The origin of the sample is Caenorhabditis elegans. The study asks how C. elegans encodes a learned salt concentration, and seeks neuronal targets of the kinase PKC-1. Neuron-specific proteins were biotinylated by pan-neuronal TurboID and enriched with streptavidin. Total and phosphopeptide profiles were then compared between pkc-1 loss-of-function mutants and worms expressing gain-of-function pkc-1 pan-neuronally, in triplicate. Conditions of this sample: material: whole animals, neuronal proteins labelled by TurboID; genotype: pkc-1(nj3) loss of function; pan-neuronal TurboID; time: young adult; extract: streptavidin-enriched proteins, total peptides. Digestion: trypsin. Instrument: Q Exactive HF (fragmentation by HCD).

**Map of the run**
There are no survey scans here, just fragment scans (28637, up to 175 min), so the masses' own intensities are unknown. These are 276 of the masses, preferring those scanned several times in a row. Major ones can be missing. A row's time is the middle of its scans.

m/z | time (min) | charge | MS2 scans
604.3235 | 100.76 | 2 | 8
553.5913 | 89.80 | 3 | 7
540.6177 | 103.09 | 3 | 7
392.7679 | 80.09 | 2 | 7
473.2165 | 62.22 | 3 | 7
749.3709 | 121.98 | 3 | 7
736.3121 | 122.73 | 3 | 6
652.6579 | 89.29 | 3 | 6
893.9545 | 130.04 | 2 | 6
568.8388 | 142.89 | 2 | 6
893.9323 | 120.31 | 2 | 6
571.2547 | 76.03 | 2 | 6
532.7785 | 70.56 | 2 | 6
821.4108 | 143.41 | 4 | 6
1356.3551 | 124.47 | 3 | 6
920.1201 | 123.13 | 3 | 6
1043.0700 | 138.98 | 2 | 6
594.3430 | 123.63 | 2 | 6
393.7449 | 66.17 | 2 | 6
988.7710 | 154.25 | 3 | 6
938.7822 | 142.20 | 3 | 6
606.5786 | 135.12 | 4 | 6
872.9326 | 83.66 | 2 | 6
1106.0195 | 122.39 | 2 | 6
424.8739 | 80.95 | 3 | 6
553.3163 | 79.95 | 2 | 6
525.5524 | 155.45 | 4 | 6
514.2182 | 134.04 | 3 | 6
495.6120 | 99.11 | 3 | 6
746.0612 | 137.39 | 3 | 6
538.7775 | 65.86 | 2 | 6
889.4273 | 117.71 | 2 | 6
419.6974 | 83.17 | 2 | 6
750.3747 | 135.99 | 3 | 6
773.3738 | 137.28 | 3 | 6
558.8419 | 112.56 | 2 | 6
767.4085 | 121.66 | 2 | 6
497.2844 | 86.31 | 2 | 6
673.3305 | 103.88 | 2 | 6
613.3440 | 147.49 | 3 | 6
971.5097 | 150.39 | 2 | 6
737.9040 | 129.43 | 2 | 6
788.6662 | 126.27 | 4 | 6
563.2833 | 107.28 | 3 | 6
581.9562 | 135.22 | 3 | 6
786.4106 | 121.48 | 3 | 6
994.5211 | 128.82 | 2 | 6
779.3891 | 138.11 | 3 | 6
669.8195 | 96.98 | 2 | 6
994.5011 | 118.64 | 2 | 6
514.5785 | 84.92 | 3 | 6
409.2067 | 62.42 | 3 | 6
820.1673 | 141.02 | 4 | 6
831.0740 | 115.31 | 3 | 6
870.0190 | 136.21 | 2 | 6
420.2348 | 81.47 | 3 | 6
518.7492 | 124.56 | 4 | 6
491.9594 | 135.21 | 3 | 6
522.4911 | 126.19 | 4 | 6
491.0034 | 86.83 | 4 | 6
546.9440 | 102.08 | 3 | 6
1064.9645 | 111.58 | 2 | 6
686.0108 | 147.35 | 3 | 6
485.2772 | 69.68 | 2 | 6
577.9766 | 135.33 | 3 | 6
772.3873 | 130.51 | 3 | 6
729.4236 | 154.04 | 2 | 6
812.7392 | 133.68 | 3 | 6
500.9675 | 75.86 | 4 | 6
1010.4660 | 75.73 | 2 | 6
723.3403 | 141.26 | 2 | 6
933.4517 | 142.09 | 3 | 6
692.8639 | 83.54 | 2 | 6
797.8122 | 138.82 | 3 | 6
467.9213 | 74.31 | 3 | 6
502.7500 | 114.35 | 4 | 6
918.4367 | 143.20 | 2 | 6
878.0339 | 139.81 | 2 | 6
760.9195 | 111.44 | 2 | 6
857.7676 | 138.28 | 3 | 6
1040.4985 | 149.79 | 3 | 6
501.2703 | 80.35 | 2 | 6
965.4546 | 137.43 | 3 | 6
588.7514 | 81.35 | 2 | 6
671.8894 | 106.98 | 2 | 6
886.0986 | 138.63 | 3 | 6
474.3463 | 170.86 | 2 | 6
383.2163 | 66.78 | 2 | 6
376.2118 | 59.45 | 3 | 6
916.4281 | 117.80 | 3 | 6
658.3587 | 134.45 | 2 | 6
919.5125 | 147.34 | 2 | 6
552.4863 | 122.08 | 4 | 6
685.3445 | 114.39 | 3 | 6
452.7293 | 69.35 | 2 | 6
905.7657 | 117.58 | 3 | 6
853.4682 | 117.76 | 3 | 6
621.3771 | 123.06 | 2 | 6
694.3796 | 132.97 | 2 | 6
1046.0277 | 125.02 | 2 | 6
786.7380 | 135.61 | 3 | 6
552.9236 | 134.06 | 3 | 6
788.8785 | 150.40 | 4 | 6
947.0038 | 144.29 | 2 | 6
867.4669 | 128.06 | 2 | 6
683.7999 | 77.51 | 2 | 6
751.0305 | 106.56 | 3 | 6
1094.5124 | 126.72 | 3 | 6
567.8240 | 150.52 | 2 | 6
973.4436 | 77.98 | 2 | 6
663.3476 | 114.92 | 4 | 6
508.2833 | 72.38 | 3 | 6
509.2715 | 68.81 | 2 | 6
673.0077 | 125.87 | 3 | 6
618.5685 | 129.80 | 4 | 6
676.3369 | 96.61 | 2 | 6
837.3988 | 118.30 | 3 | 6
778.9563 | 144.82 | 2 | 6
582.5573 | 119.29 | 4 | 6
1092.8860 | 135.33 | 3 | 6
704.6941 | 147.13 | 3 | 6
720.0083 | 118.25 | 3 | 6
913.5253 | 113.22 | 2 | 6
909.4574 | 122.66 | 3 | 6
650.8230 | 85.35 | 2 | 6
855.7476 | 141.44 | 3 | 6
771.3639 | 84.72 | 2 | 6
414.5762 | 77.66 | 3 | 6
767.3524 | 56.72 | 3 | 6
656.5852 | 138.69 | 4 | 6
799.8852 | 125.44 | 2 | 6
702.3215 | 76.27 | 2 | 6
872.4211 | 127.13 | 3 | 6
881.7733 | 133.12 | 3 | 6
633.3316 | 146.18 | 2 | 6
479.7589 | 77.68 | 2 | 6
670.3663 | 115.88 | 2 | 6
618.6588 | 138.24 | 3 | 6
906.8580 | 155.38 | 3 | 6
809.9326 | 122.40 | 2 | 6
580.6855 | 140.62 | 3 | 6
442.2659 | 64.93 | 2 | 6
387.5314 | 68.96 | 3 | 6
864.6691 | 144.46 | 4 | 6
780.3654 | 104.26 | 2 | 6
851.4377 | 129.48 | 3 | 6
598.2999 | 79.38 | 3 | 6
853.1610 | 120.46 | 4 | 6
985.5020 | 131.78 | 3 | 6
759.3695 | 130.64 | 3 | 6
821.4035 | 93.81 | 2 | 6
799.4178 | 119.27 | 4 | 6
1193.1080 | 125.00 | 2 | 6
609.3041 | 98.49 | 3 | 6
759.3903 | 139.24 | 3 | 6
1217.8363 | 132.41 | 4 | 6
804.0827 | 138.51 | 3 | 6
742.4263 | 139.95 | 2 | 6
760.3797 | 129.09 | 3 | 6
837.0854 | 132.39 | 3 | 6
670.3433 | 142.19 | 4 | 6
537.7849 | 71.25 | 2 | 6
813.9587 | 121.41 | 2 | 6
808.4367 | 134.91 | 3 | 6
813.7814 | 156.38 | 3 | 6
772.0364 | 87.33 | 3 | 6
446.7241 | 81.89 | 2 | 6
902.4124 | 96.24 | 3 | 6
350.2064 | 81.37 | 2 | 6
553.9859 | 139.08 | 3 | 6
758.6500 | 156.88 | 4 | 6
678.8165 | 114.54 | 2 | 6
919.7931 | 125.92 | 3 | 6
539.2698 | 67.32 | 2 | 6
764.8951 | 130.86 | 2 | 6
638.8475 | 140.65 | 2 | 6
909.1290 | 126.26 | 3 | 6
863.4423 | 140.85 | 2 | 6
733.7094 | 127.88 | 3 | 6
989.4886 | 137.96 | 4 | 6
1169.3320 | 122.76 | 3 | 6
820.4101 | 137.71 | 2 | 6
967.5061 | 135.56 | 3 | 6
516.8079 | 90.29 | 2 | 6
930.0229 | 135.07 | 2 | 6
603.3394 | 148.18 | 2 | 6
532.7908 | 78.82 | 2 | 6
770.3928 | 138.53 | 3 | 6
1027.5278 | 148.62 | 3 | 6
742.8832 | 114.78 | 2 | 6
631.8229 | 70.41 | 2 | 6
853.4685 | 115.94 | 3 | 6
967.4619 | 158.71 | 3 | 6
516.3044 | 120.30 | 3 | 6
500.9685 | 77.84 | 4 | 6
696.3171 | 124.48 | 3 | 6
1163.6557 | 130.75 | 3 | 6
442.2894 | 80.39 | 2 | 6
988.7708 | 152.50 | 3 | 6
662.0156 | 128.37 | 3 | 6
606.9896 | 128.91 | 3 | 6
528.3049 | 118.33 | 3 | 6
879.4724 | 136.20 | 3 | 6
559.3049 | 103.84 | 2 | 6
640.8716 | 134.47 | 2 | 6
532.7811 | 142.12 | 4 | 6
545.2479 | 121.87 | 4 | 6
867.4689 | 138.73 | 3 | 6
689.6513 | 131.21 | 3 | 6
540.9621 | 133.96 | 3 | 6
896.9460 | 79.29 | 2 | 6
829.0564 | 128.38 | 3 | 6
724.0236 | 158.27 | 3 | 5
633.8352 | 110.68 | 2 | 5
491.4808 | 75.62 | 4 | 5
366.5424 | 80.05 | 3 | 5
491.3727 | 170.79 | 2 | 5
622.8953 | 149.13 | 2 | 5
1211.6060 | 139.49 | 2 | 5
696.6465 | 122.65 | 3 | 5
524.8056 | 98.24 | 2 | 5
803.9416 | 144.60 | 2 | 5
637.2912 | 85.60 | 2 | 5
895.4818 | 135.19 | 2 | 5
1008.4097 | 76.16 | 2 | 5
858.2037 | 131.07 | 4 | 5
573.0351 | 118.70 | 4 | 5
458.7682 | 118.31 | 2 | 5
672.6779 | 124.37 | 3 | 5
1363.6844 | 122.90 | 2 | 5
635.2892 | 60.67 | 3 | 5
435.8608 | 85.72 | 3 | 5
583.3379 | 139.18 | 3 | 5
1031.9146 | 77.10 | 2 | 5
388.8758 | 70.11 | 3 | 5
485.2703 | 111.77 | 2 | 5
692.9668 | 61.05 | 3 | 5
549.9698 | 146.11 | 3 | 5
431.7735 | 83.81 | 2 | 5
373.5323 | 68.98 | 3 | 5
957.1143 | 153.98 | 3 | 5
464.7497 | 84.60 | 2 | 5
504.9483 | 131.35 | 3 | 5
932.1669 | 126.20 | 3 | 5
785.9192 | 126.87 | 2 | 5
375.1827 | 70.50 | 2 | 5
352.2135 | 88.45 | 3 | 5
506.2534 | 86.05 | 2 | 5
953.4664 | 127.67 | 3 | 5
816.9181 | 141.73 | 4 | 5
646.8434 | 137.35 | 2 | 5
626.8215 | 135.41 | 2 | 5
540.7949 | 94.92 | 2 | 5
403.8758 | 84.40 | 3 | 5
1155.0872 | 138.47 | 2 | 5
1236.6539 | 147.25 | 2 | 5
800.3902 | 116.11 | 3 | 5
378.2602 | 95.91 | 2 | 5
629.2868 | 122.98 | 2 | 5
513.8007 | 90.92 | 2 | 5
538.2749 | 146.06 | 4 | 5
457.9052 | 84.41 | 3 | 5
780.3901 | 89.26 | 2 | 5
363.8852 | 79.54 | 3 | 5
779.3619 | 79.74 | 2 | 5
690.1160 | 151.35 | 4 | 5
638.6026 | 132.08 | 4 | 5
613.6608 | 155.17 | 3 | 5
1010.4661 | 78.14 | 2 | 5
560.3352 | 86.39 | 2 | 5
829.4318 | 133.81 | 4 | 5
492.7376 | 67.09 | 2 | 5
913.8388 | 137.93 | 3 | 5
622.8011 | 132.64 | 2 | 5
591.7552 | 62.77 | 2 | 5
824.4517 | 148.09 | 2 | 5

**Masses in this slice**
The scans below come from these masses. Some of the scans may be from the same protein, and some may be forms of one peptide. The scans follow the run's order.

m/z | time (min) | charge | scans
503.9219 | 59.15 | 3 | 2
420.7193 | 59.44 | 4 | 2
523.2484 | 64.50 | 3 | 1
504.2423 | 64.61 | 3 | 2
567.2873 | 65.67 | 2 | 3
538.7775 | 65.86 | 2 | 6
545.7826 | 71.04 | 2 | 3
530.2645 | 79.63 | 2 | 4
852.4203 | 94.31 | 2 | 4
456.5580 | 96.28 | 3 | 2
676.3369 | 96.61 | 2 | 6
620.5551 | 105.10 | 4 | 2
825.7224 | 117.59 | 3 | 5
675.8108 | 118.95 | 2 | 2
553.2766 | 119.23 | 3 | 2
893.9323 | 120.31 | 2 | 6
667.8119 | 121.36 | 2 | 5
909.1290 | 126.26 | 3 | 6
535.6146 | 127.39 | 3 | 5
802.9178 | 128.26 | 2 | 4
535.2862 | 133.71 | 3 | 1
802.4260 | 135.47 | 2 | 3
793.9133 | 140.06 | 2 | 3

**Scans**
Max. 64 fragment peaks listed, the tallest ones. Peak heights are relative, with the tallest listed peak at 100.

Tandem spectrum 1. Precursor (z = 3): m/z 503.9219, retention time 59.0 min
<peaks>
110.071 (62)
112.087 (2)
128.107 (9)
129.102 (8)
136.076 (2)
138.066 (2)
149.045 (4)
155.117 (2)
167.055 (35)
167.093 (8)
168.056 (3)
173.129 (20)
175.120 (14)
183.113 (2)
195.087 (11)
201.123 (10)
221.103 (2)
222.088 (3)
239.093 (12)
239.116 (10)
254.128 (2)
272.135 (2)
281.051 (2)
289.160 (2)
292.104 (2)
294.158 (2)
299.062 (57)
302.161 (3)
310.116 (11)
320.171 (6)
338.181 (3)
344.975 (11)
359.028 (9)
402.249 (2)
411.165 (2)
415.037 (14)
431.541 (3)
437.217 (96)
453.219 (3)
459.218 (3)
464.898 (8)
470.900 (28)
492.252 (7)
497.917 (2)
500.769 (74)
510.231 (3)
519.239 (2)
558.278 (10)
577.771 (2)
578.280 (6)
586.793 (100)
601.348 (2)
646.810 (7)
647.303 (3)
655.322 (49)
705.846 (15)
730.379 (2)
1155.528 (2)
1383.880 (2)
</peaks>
Peak annotations:
ion	m/z
y10++	586.793
y11+++	437.217
y8++	500.769
H immonium	110.071
y11++	655.322
y12+++	470.900
a2	173.129
y12++	705.846
y1	175.120
internal HGD	310.116
internal HG	195.087
internal TH	239.116
b2	201.123
y9++	558.278
internal HG-CO	167.093
y11-NH3++	646.810
y8-NH3++	492.252
y10-NH3++	578.280
b3-H2O	320.171
b3	338.181
b5	510.231
prec-H2O+++	497.917
y3	402.249
y5	601.348
y2	289.160
b2-H2O	183.113
R-NH3 immonium	112.087
y2-NH3	272.135
b9++	519.239
y6	730.379
internal THGD	411.165
internal TH-H2O	221.103
Assignment: VTHGDNREQALNR
How sure: confident, 99%
From: Propionyl-CoA carboxylase alpha chain, mitochondrial (pcca-1, Q19842)

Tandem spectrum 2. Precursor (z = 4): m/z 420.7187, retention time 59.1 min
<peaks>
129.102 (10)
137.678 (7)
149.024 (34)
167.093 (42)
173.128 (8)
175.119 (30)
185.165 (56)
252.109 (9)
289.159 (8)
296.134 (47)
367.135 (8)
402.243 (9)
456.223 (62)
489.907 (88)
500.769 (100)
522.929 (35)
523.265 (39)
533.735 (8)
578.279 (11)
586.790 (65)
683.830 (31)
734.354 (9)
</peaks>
Against scan 1, the neutral mass is about 170.10 Da heavier. Shared peaks include scan 1's y1, y2, y3, y8++ and y10++.
Peak annotations:
ion	m/z
y8++	500.769
y12+++	489.907
y10++	586.790
y11+++	456.223
a2	185.165
internal TH[+57.0215]	296.134
y13+++ isotope	523.265
y13+++	522.929
y11++	683.830
y1	175.119
y10-NH3++	578.279
y12++	734.354
y3	402.243
internal H[+57.0215]G	252.109
internal H[+57.0215]GD	367.135
y2	289.159
Assignment: LVTH[+57.0215]GDNREQALNR
How sure: leaning, 65%
Runners-up: [+57.0215]-LVTHGDNREQALNR, doubtful, 5%
From: Propionyl-CoA carboxylase alpha chain, mitochondrial (pcca-1, Q19842), if the peptide is right

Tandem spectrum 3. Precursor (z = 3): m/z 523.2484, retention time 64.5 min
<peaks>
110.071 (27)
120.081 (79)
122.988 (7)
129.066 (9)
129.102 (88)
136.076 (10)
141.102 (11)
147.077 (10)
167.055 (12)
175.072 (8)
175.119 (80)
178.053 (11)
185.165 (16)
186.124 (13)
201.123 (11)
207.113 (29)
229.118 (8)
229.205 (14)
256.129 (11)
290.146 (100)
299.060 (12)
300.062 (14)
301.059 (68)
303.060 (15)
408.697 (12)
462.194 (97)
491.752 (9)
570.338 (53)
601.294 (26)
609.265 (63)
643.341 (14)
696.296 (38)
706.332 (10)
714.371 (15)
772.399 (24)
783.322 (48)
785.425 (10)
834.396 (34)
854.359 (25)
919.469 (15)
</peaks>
Peak annotations:
ion	m/z
y2	290.146
y4	462.194
y1	175.119
F immonium	120.081
y5	609.265
y7	783.322
y6	696.296
y8	854.359
b6	714.371
b5	643.341
b2	201.123
b7	785.425
internal SS-CO	147.077
internal SS	175.072
Assignment: LSK[+57.0215]QEAASSFGDDR
How sure: doubtful, 25%
Runners-up: LSKQE[+57.0215]AASSFGDDR, doubtful, 25%; [+57.0215]-LSKQEAASSFGDDR, doubtful, 25%
From: Propionyl-CoA carboxylase alpha chain, mitochondrial (pcca-1, Q19842), if the peptide is right

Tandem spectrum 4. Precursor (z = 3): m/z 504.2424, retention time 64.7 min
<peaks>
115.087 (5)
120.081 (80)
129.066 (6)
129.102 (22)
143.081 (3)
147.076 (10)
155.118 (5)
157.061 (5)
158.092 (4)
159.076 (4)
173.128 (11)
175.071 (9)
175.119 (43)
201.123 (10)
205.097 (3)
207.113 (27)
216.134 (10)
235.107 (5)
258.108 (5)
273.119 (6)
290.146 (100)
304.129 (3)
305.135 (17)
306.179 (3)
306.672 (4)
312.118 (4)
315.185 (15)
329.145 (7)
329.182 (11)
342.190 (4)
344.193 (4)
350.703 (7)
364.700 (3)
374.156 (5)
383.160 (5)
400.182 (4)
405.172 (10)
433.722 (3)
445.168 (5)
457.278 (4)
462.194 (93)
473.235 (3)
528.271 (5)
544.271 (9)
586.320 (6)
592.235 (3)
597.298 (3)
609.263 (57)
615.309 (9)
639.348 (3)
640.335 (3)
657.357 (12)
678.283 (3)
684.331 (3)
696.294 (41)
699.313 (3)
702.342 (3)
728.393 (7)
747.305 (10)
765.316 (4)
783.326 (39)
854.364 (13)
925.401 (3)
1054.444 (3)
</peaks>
Peak annotations:
ion	m/z
y2	290.146
y4	462.194
F immonium	120.081
y5	609.263
y1	175.119
y6	696.294
y7	783.326
internal SF-CO	207.113
y5++	305.135
y8	854.364
b6	657.357
b6++	329.182
a2	173.128
internal SK	216.134
y3	405.172
internal SS-CO	147.076
b2	201.123
internal SS	175.071
internal QEA	329.145
b7	728.393
b5	586.320
y2-NH3	273.119
y7-H2O++	383.160
internal SF	235.107
internal QE	258.108
internal SS-H2O	157.061
internal AA-CO	115.087
y4-NH3	445.168
y1-NH3	158.092
y7-H2O	765.316
b4	457.278
internal SKQ	344.193
internal AS	159.076
internal QEAA	400.182
internal SKQE	473.235
y9	925.401
internal AA	143.081
y10	1054.444
internal FG	205.097
y6-H2O	678.283
y5-NH3	592.235
y13++	699.313
b6-H2O	639.348
b7++	364.700
b6-NH3	640.335
Assignment: LSKQEAASSFGDDR
How sure: confident, 99%
From: Propionyl-CoA carboxylase alpha chain, mitochondrial (pcca-1, Q19842)

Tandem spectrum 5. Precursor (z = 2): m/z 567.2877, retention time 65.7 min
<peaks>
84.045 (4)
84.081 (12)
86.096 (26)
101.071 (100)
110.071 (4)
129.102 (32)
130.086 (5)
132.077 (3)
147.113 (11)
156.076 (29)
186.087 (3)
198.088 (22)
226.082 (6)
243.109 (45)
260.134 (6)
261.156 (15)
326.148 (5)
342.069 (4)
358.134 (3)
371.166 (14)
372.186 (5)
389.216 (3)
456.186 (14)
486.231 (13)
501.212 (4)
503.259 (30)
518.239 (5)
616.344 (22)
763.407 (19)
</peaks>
Peak annotations:
ion	m/z
a1	101.071
b2	243.109
y1-H2O	129.102
y4	503.259
L/I immonium	86.096
y5	616.344
y6	763.407
y2	261.156
b3	371.166
y4-NH3	486.231
K-NH3 immonium	84.081
y1	147.113
b2-NH3	226.082
y3-NH3	372.186
b4	518.239
y1-NH3	130.086
Q-NH3 immonium	84.045
b4-NH3	501.212
y3	389.216
Assignment: [+57.0215]-ANQFLNQNK
How sure: leaning, 70%
From: Propionyl-CoA carboxylase alpha chain, mitochondrial (pcca-1, Q19842), if the peptide is right

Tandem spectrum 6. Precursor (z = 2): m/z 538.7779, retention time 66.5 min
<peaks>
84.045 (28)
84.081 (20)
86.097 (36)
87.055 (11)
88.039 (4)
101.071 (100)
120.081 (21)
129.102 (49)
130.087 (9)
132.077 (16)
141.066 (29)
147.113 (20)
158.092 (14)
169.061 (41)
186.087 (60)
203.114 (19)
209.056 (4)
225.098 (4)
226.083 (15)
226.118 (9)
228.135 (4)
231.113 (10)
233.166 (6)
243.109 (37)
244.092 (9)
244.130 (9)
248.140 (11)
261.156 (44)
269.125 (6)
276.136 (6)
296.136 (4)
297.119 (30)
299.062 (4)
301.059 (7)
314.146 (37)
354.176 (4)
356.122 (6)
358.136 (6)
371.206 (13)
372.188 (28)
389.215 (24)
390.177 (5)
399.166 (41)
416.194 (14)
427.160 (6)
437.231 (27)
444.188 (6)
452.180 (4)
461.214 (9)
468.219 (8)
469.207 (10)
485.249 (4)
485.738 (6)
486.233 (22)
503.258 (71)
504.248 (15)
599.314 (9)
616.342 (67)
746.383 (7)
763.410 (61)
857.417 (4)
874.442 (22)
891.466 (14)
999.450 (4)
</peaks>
Peak annotations:
ion	m/z
Q immonium	101.071
y4	503.258
y5	616.342
y6	763.410
b2	186.087
y1-H2O	129.102
y2	261.156
b2-NH3	169.061
b3	314.146
internal NQ	243.109
L/I immonium	86.097
b3-NH3	297.119
y3-NH3	372.188
Q-NH3 immonium	84.045
y3	389.215
y4-NH3	486.233
y7-NH3	874.442
F immonium	120.081
K-NH3 immonium	84.081
y1	147.113
a2	158.092
y7	891.466
y3-H2O	371.206
N immonium	87.055
internal QF-CO	248.140
y1-NH3	130.087
y2-NH3	244.130
b4	461.214
y5-NH3	599.314
y6-NH3	746.383
b4-NH3	444.188
internal QF	276.136
internal NQF	390.177
internal LN	228.135
b3-H2O	296.136
y4-H2O	485.249
Assignment: ANQFLNQNK
How sure: confident, 99%
From: Propionyl-CoA carboxylase alpha chain, mitochondrial (pcca-1, Q19842)

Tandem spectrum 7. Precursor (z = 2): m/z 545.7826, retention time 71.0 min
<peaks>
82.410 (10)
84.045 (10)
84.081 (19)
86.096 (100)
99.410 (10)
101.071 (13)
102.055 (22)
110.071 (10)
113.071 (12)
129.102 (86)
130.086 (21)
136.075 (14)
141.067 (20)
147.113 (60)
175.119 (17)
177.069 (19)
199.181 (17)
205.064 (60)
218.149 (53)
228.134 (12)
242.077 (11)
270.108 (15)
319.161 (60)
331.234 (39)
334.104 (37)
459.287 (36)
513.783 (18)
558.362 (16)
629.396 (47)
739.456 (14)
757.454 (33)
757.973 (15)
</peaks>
Peak annotations:
ion	m/z
L/I immonium	86.096
y1-H2O	129.102
y1	147.113
b2	205.064
y2	218.149
y6	629.396
y3	331.234
b3	334.104
y4	459.287
y7	757.454
E immonium	102.055
y1-NH3	130.086
b2-CH4SO	141.067
K-NH3 immonium	84.081
a2	177.069
prec-CH4SO++	513.783
y5	558.362
b3-CH4SO	270.108
Q immonium	101.071
internal VQ	228.134
E-H2O immonium	84.045
Assignment: M[+15.9949]GEQAVQLAK
How sure: confident, 99%
From: Propionyl-CoA carboxylase alpha chain, mitochondrial (pcca-1, Q19842)

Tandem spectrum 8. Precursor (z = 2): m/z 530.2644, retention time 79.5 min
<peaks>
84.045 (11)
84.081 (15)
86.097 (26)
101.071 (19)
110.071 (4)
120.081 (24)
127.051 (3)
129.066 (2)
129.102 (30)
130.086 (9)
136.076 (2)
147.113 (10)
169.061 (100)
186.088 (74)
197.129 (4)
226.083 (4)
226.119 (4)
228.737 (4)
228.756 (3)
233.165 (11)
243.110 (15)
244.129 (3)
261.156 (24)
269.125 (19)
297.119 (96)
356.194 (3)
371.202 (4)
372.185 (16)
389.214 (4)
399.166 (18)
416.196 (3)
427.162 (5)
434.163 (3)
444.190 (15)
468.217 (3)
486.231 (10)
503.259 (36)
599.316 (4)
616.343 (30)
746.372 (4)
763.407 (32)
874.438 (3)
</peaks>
Relative to scan 6, the neutral mass is about 17.03 Da lighter. Shared peaks include that scan's b2, y1, y2, y3, y4, y5 and y6. Moved by the same mass: scan 6's b3 to 297.119, b4 to 444.190, y7 to 874.438.
Peak annotations:
ion	m/z
b2-NH3	169.061
b3	297.119
b2	186.088
y4	503.259
y6	763.407
y5	616.343
y1-H2O	129.102
L/I immonium	86.097
F immonium	120.081
y2	261.156
Q immonium	101.071
a3	269.125
y3-NH3	372.185
b4	444.190
K-NH3 immonium	84.081
internal NQ	243.110
Q-NH3 immonium	84.045
y1	147.113
y4-NH3	486.231
y1-NH3	130.086
b4-NH3	427.162
y3-H2O	371.202
y5-NH3	599.316
internal NQ[-17.0265]	226.083
y3	389.214
a4	416.196
y2-NH3	244.129
y7	874.438
internal LNQ	356.194
Assignment: ANQ[-17.0265]FLNQNK
How sure: tentative, 60%
Runners-up: AN[-17.0265]QFLNQNK, doubtful, 15%
From: Propionyl-CoA carboxylase alpha chain, mitochondrial (pcca-1, Q19842), if the peptide is right

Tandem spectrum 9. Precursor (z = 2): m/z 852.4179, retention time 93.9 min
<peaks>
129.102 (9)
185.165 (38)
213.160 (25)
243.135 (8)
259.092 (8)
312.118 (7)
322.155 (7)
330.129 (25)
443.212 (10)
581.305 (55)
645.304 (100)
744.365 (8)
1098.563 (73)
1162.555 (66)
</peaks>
Peak annotations:
ion	m/z
y5	645.304
y10-CH4SO	1098.563
y10	1162.555
y5-CH4SO	581.305
a2	185.165
b2	213.160
internal EEA	330.129
internal IEEA	443.212
internal EE	259.092
y6	744.365
internal IE	243.135
internal EEA-H2O	312.118
y2	322.155
Assignment: VIEEAPSSFVPPEM[+15.9949]R
How sure: fairly confident, 90%
From: Propionyl-CoA carboxylase alpha chain, mitochondrial (pcca-1, Q19842)

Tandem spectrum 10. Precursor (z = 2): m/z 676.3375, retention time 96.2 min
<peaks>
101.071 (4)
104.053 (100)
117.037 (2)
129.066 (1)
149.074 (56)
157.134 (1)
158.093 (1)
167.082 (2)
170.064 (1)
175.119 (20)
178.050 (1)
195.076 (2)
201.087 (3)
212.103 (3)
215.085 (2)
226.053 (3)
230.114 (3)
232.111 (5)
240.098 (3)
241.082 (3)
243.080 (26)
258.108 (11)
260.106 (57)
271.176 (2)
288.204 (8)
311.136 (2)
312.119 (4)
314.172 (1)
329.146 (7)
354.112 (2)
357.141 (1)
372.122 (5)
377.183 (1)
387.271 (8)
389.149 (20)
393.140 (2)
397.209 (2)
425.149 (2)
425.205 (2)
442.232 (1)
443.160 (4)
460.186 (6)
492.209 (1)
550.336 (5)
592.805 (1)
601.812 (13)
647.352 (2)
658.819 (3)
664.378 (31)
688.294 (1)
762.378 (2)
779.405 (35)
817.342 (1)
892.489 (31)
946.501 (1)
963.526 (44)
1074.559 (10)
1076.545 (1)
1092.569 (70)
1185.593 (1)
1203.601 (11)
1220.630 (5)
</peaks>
Peak annotations:
ion	m/z
M immonium	104.053
y9	1092.569
b2	260.106
y8	963.526
y6	779.405
y5	664.378
y7	892.489
b2-NH3	243.080
y1	175.119
b3	389.149
y10-H2O++	601.812
y10-NH3	1203.601
internal QE	258.108
y9-H2O	1074.559
y2	288.204
y3	387.271
internal QEA	329.146
b4	460.186
y4	550.336
b3-NH3	372.122
a2	232.111
y10	1220.630
Q immonium	101.071
b4-NH3	443.160
internal QE-H2O	240.098
internal QE-CO	230.114
internal EA	201.087
y6-NH3	762.378
internal QEA-H2O	311.136
y2-NH3	271.176
internal DNY	393.140
y5-NH3	647.352
b6	688.294
internal DNYV	492.209
internal EAL	314.172
internal QEAL	442.232
y1-NH3	158.093
y8-NH3	946.501
internal NYV	377.183
Assignment: MQEALDNYVIR
How sure: confident, 99%
From: Propionyl-CoA carboxylase alpha chain, mitochondrial (pcca-1, Q19842)

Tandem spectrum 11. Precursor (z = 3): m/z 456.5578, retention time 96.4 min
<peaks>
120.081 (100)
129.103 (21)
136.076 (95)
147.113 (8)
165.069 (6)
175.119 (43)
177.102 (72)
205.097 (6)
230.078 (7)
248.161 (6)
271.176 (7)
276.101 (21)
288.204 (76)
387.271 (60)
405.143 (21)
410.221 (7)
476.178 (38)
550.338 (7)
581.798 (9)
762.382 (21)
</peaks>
Relative to scan 10, this peptide measures about 15.99 Da heavier. Shared peaks include scan 10's y1, y2, y3 and y4. Shifted by that mass: scan 10's b2 to 276.101, b3 to 405.143, b4 to 476.178.
Peak annotations:
ion	m/z
Y immonium	136.076
y2	288.204
y3	387.271
y1	175.119
b4	476.178
y6-NH3	762.382
b3	405.143
b2	276.101
y4	550.338
y2-NH3	271.176
internal DN	230.078
Assignment: M[+15.9949]QEALDNYVIR
How sure: confident, 99%
From: Propionyl-CoA carboxylase alpha chain, mitochondrial (pcca-1, Q19842)

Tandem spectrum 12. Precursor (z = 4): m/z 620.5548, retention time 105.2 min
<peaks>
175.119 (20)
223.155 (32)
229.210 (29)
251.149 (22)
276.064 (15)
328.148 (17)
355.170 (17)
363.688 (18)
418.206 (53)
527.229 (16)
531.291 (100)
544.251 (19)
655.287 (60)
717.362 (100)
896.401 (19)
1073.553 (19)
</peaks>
Peak annotations:
ion	m/z
y4	531.291
y5	717.362
b5	655.287
y3	418.206
a2	223.155
b2	251.149
y1	175.119
b5++	328.148
b4	527.229
internal C[+57.0215]D	276.064
Assignment: HIEM[+15.9949]QVLC[+57.0215]DKHGNALWLNER
How sure: fairly confident, 90%
From: Propionyl-CoA carboxylase alpha chain, mitochondrial (pcca-1, Q19842)

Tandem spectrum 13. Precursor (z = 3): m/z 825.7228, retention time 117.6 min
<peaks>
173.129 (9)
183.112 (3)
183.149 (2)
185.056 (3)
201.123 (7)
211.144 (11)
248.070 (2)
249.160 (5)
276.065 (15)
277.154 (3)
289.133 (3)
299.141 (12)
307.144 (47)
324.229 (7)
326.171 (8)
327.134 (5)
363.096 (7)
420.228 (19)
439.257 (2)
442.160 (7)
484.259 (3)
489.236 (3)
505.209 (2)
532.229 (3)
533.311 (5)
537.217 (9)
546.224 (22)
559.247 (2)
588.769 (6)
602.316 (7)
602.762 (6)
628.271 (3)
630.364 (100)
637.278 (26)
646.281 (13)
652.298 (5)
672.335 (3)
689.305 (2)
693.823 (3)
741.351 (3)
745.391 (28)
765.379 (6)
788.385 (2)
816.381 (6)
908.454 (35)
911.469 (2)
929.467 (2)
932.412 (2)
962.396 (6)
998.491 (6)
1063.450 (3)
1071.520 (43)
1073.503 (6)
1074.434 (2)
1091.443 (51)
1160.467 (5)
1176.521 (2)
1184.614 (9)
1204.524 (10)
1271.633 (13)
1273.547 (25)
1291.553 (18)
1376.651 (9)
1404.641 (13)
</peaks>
Peak annotations:
ion	m/z
y5	630.364
b10	1091.443
y2	307.144
y8	1071.520
y7	908.454
y6	745.391
b12-H2O++	637.278
b12-H2O	1273.547
b10++	546.224
y3	420.228
b12	1291.553
b2	276.065
y10	1271.633
b12++	646.281
b13	1404.641
internal YY-CO	299.141
internal PL	211.144
b11	1204.524
a13	1376.651
b10-H2O++	537.217
internal IS-CO	173.129
internal DPL	326.171
b3	363.096
internal PLI	324.229
internal YYD	442.160
internal IS	201.123
b9	962.396
b11++	602.762
y4	533.311
internal YY	327.134
internal IY-CO	249.160
internal YDPL	489.236
y2-H2O	289.133
b13-H2O++	693.823
a10	1063.450
internal IY	277.154
internal IS-H2O	183.112
internal PLIC[+57.0215]	484.259
a2	248.070
internal PL-CO	183.149
b6	689.305
internal DPLI	439.257
Assignment: C[+57.0215]DSGIREGSEISIYYDPLIC[+57.0215]K
How sure: confident, 99%
From: Propionyl-CoA carboxylase alpha chain, mitochondrial (pcca-1, Q19842)

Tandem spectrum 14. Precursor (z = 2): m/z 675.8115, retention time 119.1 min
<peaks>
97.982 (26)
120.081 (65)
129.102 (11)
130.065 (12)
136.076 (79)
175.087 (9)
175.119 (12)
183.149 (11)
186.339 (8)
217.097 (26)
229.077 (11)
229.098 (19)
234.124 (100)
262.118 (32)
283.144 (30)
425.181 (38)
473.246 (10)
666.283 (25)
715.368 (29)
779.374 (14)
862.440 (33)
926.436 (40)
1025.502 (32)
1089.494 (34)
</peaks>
Peak annotations:
ion	m/z
a2	234.124
Y immonium	136.076
F immonium	120.081
y7	926.436
b3	425.181
y8	1089.494
y7-CH4SO	862.440
b2	262.118
y8-CH4SO	1025.502
y6-CH4SO	715.368
y5	666.283
y6	779.374
y1	175.119
y4-CH4SO	473.246
Assignment: NFYFLEM[+15.9949]NTR
How sure: confident, 99%
From: Propionyl-CoA carboxylase alpha chain, mitochondrial (pcca-1, Q19842)

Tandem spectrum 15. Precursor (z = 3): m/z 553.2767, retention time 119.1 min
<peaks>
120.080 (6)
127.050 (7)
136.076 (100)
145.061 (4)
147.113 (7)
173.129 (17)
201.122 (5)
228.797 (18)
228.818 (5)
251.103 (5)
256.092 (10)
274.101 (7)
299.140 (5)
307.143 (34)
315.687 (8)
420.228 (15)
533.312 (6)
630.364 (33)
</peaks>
Compared with scan 13, this peptide measures about 817.34 Da lighter. The peaks in common include scan 13's y2, y3, y4 and y5. Moved by the same mass: scan 13's b9 to 145.061 (b2 here), b10 to 274.101 (b3 here).
Peak annotations:
ion	m/z
Y immonium	136.076
y2	307.143
y5	630.364
internal IS-CO	173.129
y3	420.228
b3-H2O	256.092
y5++	315.687
b3	274.101
b2-H2O	127.050
y1	147.113
y4	533.312
internal IS	201.122
b2	145.061
Assignment: GSEISIYYDPLIC[+57.0215]K
How sure: confident, 99%
From: Propionyl-CoA carboxylase alpha chain, mitochondrial (pcca-1, Q19842)

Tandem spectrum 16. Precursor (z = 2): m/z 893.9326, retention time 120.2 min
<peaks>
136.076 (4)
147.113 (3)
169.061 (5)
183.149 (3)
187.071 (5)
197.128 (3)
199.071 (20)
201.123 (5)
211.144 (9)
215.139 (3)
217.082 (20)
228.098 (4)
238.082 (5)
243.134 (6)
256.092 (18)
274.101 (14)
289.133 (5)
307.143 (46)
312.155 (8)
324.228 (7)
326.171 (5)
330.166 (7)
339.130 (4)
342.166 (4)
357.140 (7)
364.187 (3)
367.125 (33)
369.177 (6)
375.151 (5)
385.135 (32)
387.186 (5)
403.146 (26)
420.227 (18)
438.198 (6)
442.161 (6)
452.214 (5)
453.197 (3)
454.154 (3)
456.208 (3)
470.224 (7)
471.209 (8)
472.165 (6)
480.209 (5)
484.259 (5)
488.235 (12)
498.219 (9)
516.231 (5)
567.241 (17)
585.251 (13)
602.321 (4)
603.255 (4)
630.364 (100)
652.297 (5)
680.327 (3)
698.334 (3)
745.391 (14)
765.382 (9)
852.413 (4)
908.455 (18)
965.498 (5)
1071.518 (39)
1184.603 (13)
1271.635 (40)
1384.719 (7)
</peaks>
Compared with scan 15, the neutral mass is about 129.04 Da heavier. The peaks in common include that scan's y1, y2, y3 and y5. Moved by the same mass: scan 15's b2 to 274.101 (b3 here), b3 to 403.146 (b4 here).
Peak annotations:
ion	m/z
y5	630.364
y2	307.143
y10	1271.635
y8	1071.518
b4-H2O	385.135
b4	403.146
internal SE	217.082
internal SE-H2O	199.071
y3	420.227
y7	908.455
b3-H2O	256.092
b3	274.101
y6	745.391
b6-H2O	585.251
y9	1184.603
a5	488.235
b5-H2O	498.219
internal PL	211.144
internal SEI-H2O	312.155
internal SEI	330.166
internal PLI	324.228
y11	1384.719
internal YYD	442.161
internal EI	243.134
internal DPL	326.171
b5	516.231
y2-H2O	289.133
b2	187.071
a4	375.151
internal GSEI	387.186
b2-H2O	169.061
internal IS	201.123
internal PLIC[+57.0215]	484.259
Y immonium	136.076
internal SIY	364.187
internal EI-CO	215.139
internal PL-CO	183.149
b7-H2O	698.334
y1	147.113
Assignment: EGSEISIYYDPLIC[+57.0215]K
How sure: confident, 99%
From: Propionyl-CoA carboxylase alpha chain, mitochondrial (pcca-1, Q19842)

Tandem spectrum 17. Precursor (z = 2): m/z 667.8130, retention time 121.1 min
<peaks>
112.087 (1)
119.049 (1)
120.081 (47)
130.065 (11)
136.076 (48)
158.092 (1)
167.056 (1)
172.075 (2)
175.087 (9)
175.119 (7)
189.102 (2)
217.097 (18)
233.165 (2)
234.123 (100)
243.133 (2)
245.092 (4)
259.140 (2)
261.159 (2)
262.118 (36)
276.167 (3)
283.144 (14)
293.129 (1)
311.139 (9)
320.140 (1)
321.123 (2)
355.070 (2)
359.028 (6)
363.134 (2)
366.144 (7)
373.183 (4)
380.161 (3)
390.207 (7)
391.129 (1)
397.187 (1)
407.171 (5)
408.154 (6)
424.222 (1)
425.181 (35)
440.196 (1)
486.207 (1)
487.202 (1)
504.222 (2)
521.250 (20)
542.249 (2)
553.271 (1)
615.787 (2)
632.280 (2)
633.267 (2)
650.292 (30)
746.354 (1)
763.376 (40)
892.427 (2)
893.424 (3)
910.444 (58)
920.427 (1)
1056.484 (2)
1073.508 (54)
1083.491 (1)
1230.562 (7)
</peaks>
Compared with scan 14, this peptide measures about 16.00 Da lighter. Recurring here: that scan's b2, b3 and y1. Shifted by that mass: scan 14's y5 to 650.292, y6 to 763.376, y7 to 910.444, y8 to 1073.508.
Peak annotations:
ion	m/z
a2	234.123
y7	910.444
y8	1073.508
Y immonium	136.076
F immonium	120.081
y6	763.376
b2	262.118
b3	425.181
y5	650.292
y4	521.250
internal FY-CO	283.144
internal FY	311.139
y1	175.119
y3	390.207
b3-NH3	408.154
b3-H2O	407.171
y3-NH3	373.183
b2-NH3	245.092
y2	276.167
y7-NH3	893.424
internal FL-CO	233.165
y4-NH3	504.222
internal FL	261.159
y2-NH3	259.140
y8-NH3	1056.484
internal LE	243.133
y5-NH3	633.267
y5-H2O	632.280
y7-H2O	892.427
y1-NH3	158.092
y6-NH3	746.354
R-NH3 immonium	112.087
a3	397.187
internal YFL	424.222
Assignment: NFYFLEMNTR
How sure: confident, 99%
From: Propionyl-CoA carboxylase alpha chain, mitochondrial (pcca-1, Q19842)

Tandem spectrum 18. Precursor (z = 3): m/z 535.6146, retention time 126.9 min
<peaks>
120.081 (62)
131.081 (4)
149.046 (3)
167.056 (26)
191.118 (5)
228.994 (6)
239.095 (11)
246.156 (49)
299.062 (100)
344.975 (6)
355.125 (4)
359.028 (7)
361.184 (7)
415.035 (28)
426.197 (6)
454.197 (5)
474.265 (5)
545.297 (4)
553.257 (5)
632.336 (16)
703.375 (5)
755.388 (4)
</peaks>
Peak annotations:
ion	m/z
F immonium	120.081
y2	246.156
y6	632.336
y3	361.184
y4	474.265
b5-H2O	553.257
y7	703.375
b4-H2O	454.197
b7	755.388
b3-H2O	355.125
y5	545.297
Assignment: EQDVVIAFASALN[+0.9840]AR
How sure: confident, 99%
From: Propionyl-CoA carboxylase alpha chain, mitochondrial (pcca-1, Q19842)

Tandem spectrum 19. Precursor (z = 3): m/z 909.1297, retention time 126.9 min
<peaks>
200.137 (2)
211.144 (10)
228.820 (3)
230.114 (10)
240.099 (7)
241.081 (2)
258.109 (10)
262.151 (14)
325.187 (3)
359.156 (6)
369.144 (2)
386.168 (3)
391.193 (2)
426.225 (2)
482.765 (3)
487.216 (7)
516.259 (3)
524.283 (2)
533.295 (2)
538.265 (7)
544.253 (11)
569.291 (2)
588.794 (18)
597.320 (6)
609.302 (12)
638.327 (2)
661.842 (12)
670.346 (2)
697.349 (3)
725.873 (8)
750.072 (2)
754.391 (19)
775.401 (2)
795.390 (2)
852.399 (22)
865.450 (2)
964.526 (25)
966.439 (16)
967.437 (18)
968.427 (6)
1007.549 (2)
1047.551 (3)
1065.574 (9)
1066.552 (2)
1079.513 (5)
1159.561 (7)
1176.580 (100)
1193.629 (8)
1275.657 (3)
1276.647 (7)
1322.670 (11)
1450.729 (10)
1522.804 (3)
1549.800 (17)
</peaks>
Peak annotations:
ion	m/z
y10	1176.580
b9	964.526
y7	852.399
b7	754.391
y8 isotope	967.437
y10++	588.794
b14	1549.800
y8	966.439
y2	262.151
b12++	661.842
y5	609.302
b5	544.253
b12	1322.670
b13	1450.729
internal TQ	230.114
internal QE	258.109
internal PL	211.144
b10	1065.574
b13++	725.873
b11	1193.629
internal QE-H2O	240.099
y10-NH3	1159.561
y4	538.265
internal TQEQ	487.216
internal TQE	359.156
b11++	597.320
y9	1079.513
b10-H2O	1047.551
y11	1275.657
internal QEQ	386.168
a5	516.259
internal QVP	325.187
internal PITQEQ	697.349
b9++	482.765
b10-H2O++	524.283
internal PITQE	569.291
b14++	775.401
b10++	533.295
y6	795.390
b8++	426.225
y11++	638.327
y3	391.193
Assignment: VSYGHPLPITQEQVPLNGWAFESR
How sure: confident, 99%
From: Propionyl-CoA carboxylase alpha chain, mitochondrial (pcca-1, Q19842)

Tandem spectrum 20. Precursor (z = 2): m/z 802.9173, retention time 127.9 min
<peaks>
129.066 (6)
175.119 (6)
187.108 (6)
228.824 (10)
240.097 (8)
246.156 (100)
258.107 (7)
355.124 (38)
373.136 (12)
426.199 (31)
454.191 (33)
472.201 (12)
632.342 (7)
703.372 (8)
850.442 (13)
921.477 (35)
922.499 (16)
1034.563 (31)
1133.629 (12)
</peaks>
Same neutral mass as scan 18, in a different charge state. The peaks in common include scan 18's y2, y6 and y7.
Peak annotations:
ion	m/z
y2	246.156
b3-H2O	355.124
y9	921.477
b4-H2O	454.191
y10	1034.563
y8	850.442
y11	1133.629
b4	472.201
b3	373.136
y7	703.372
b2-H2O	240.097
b2	258.107
y6	632.342
y1	175.119
Assignment: EQDVVIAFASALN[+0.9840]AR
How sure: confident, 99%
From: Propionyl-CoA carboxylase alpha chain, mitochondrial (pcca-1, Q19842)

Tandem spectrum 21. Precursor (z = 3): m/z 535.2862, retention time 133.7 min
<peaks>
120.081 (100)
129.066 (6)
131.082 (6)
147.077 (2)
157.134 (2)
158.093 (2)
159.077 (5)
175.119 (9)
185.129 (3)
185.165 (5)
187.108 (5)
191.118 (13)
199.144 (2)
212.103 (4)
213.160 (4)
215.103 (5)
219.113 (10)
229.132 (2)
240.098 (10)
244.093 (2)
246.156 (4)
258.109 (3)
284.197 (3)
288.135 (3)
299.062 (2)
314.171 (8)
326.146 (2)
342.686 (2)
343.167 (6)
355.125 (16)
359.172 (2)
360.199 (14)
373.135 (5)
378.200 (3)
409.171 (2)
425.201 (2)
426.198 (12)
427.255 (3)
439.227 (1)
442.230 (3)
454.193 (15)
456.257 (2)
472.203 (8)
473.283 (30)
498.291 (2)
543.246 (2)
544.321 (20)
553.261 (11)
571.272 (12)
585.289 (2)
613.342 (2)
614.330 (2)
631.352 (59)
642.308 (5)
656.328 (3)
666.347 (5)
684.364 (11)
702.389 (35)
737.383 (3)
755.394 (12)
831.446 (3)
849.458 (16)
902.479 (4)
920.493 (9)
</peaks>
Relative to scan 20, this peptide measures about 0.98 Da lighter. Recurring here: scan 20's b2, b3, b4, y1 and y2. Moved by the same mass: that scan's y6 to 631.352, y7 to 702.389, y8 to 849.458, y9 to 920.493.
Peak annotations:
ion	m/z
F immonium	120.081
y6	631.352
y7	702.389
y4	473.283
y5	544.321
b3-H2O	355.125
y8	849.458
b4-H2O	454.193
y3	360.199
internal AF-CO	191.118
b5	571.272
b7	755.394
b5-H2O	553.261
internal AF	219.113
b2-H2O	240.098
y9	920.493
y1	175.119
internal DVV	314.171
b4	472.203
internal AS-CO	131.082
internal AS	159.077
internal DV-CO	187.108
b3	373.135
internal VI-CO	185.165
b6-H2O	666.347
internal DV	215.103
internal VI	213.160
y2	246.156
b7-H2O	737.383
internal VIA	284.197
y8-H2O	831.446
b2	258.109
internal QDVV	442.230
internal IA	185.129
internal DVVI	427.255
internal IA-CO	157.134
y1-NH3	158.093
y6-H2O	613.342
y6-NH3	614.330
y4-NH3	456.257
internal QD	244.093
y2-NH3	229.132
internal VV	199.144
Assignment: EQDVVIAFASALNAR
How sure: confident, 99%
From: Propionyl-CoA carboxylase alpha chain, mitochondrial (pcca-1, Q19842)

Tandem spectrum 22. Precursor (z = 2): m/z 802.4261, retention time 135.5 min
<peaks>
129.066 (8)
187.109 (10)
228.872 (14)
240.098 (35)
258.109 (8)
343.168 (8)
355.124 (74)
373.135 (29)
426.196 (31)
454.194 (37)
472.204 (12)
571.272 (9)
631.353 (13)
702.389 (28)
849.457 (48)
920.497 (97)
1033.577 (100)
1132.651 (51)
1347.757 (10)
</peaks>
The same neutral mass as scan 21, at another charge, but 2 min later. Recurring here: that scan's b2, b3, b4, b5, y6, y7, y8 and y9.
Peak annotations:
ion	m/z
y10	1033.577
y9	920.497
b3-H2O	355.124
y11	1132.651
y8	849.457
b4-H2O	454.194
b2-H2O	240.098
b3	373.135
y7	702.389
y6	631.353
b4	472.204
b5	571.272
b2	258.109
y3-NH3	343.168
Assignment: EQDVVIAFASALNAR
How sure: confident, 99%
From: Propionyl-CoA carboxylase alpha chain, mitochondrial (pcca-1, Q19842)

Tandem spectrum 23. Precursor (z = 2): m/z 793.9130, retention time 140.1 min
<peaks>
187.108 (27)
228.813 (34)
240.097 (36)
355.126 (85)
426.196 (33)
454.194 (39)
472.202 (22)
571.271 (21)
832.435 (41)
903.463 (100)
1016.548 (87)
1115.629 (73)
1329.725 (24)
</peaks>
Peak annotations:
ion	m/z
y9	903.463
y10	1016.548
b3-H2O	355.126
y11	1115.629
y8	832.435
b4-H2O	454.194
b2-H2O	240.097
y13	1329.725
b4	472.202
b5	571.271
Assignment: EQDVVIAFASALN[-17.0265]AR
How sure: doubtful, 35%
From: Propionyl-CoA carboxylase alpha chain, mitochondrial (pcca-1, Q19842), if the peptide is right

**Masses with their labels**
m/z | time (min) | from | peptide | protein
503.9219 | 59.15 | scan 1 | VTHGDNREQALNR | pcca-1
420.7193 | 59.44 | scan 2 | LVTH[+57.0215]GDNREQALNR (uncertain) | pcca-1, if the peptide is right
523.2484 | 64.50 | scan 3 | LSK[+57.0215]QEAASSFGDDR (only a guess) | pcca-1, if the peptide is right
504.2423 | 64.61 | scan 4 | LSKQEAASSFGDDR | pcca-1
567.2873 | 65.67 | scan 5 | [+57.0215]-ANQFLNQNK (uncertain) | pcca-1, if the peptide is right
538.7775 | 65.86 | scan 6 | ANQFLNQNK | pcca-1
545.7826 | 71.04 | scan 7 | M[+15.9949]GEQAVQLAK | pcca-1
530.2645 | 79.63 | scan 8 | ANQ[-17.0265]FLNQNK (uncertain) | pcca-1, if the peptide is right
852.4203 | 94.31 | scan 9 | VIEEAPSSFVPPEM[+15.9949]R | pcca-1
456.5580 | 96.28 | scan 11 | M[+15.9949]QEALDNYVIR | pcca-1
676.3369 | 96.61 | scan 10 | MQEALDNYVIR | pcca-1
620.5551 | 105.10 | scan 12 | HIEM[+15.9949]QVLC[+57.0215]DKHGNALWLNER | pcca-1
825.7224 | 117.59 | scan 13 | C[+57.0215]DSGIREGSEISIYYDPLIC[+57.0215]K | pcca-1
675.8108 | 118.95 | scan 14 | NFYFLEM[+15.9949]NTR | pcca-1
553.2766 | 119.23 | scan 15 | GSEISIYYDPLIC[+57.0215]K | pcca-1
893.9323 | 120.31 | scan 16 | EGSEISIYYDPLIC[+57.0215]K | pcca-1
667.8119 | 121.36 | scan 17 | NFYFLEMNTR | pcca-1
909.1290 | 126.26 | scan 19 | VSYGHPLPITQEQVPLNGWAFESR | pcca-1
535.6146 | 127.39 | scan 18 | EQDVVIAFASALN[+0.9840]AR | pcca-1
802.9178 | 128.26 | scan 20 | EQDVVIAFASALN[+0.9840]AR | pcca-1
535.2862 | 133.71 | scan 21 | EQDVVIAFASALNAR | pcca-1
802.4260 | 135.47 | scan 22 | EQDVVIAFASALNAR | pcca-1
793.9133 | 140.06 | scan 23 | EQDVVIAFASALN[-17.0265]AR (only a guess) | pcca-1, if the peptide is right

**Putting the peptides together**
- Scans 1, 4, 6, 7, 9, 10, 11, 12, 13, 14, 15, 16, 17, 18, 19, 20, 21 and 22: 13 peptides of Propionyl-CoA carboxylase alpha chain, mitochondrial (pcca-1, Q19842). These scans cover residues 230-243, 255-274, 285-299, 302-311, 330-339, 362-385, 417-437, 439-462, 507-521 and 526-534 of its 724 residues. Scans 2, 3, 5, 8 and 23 may belong here too.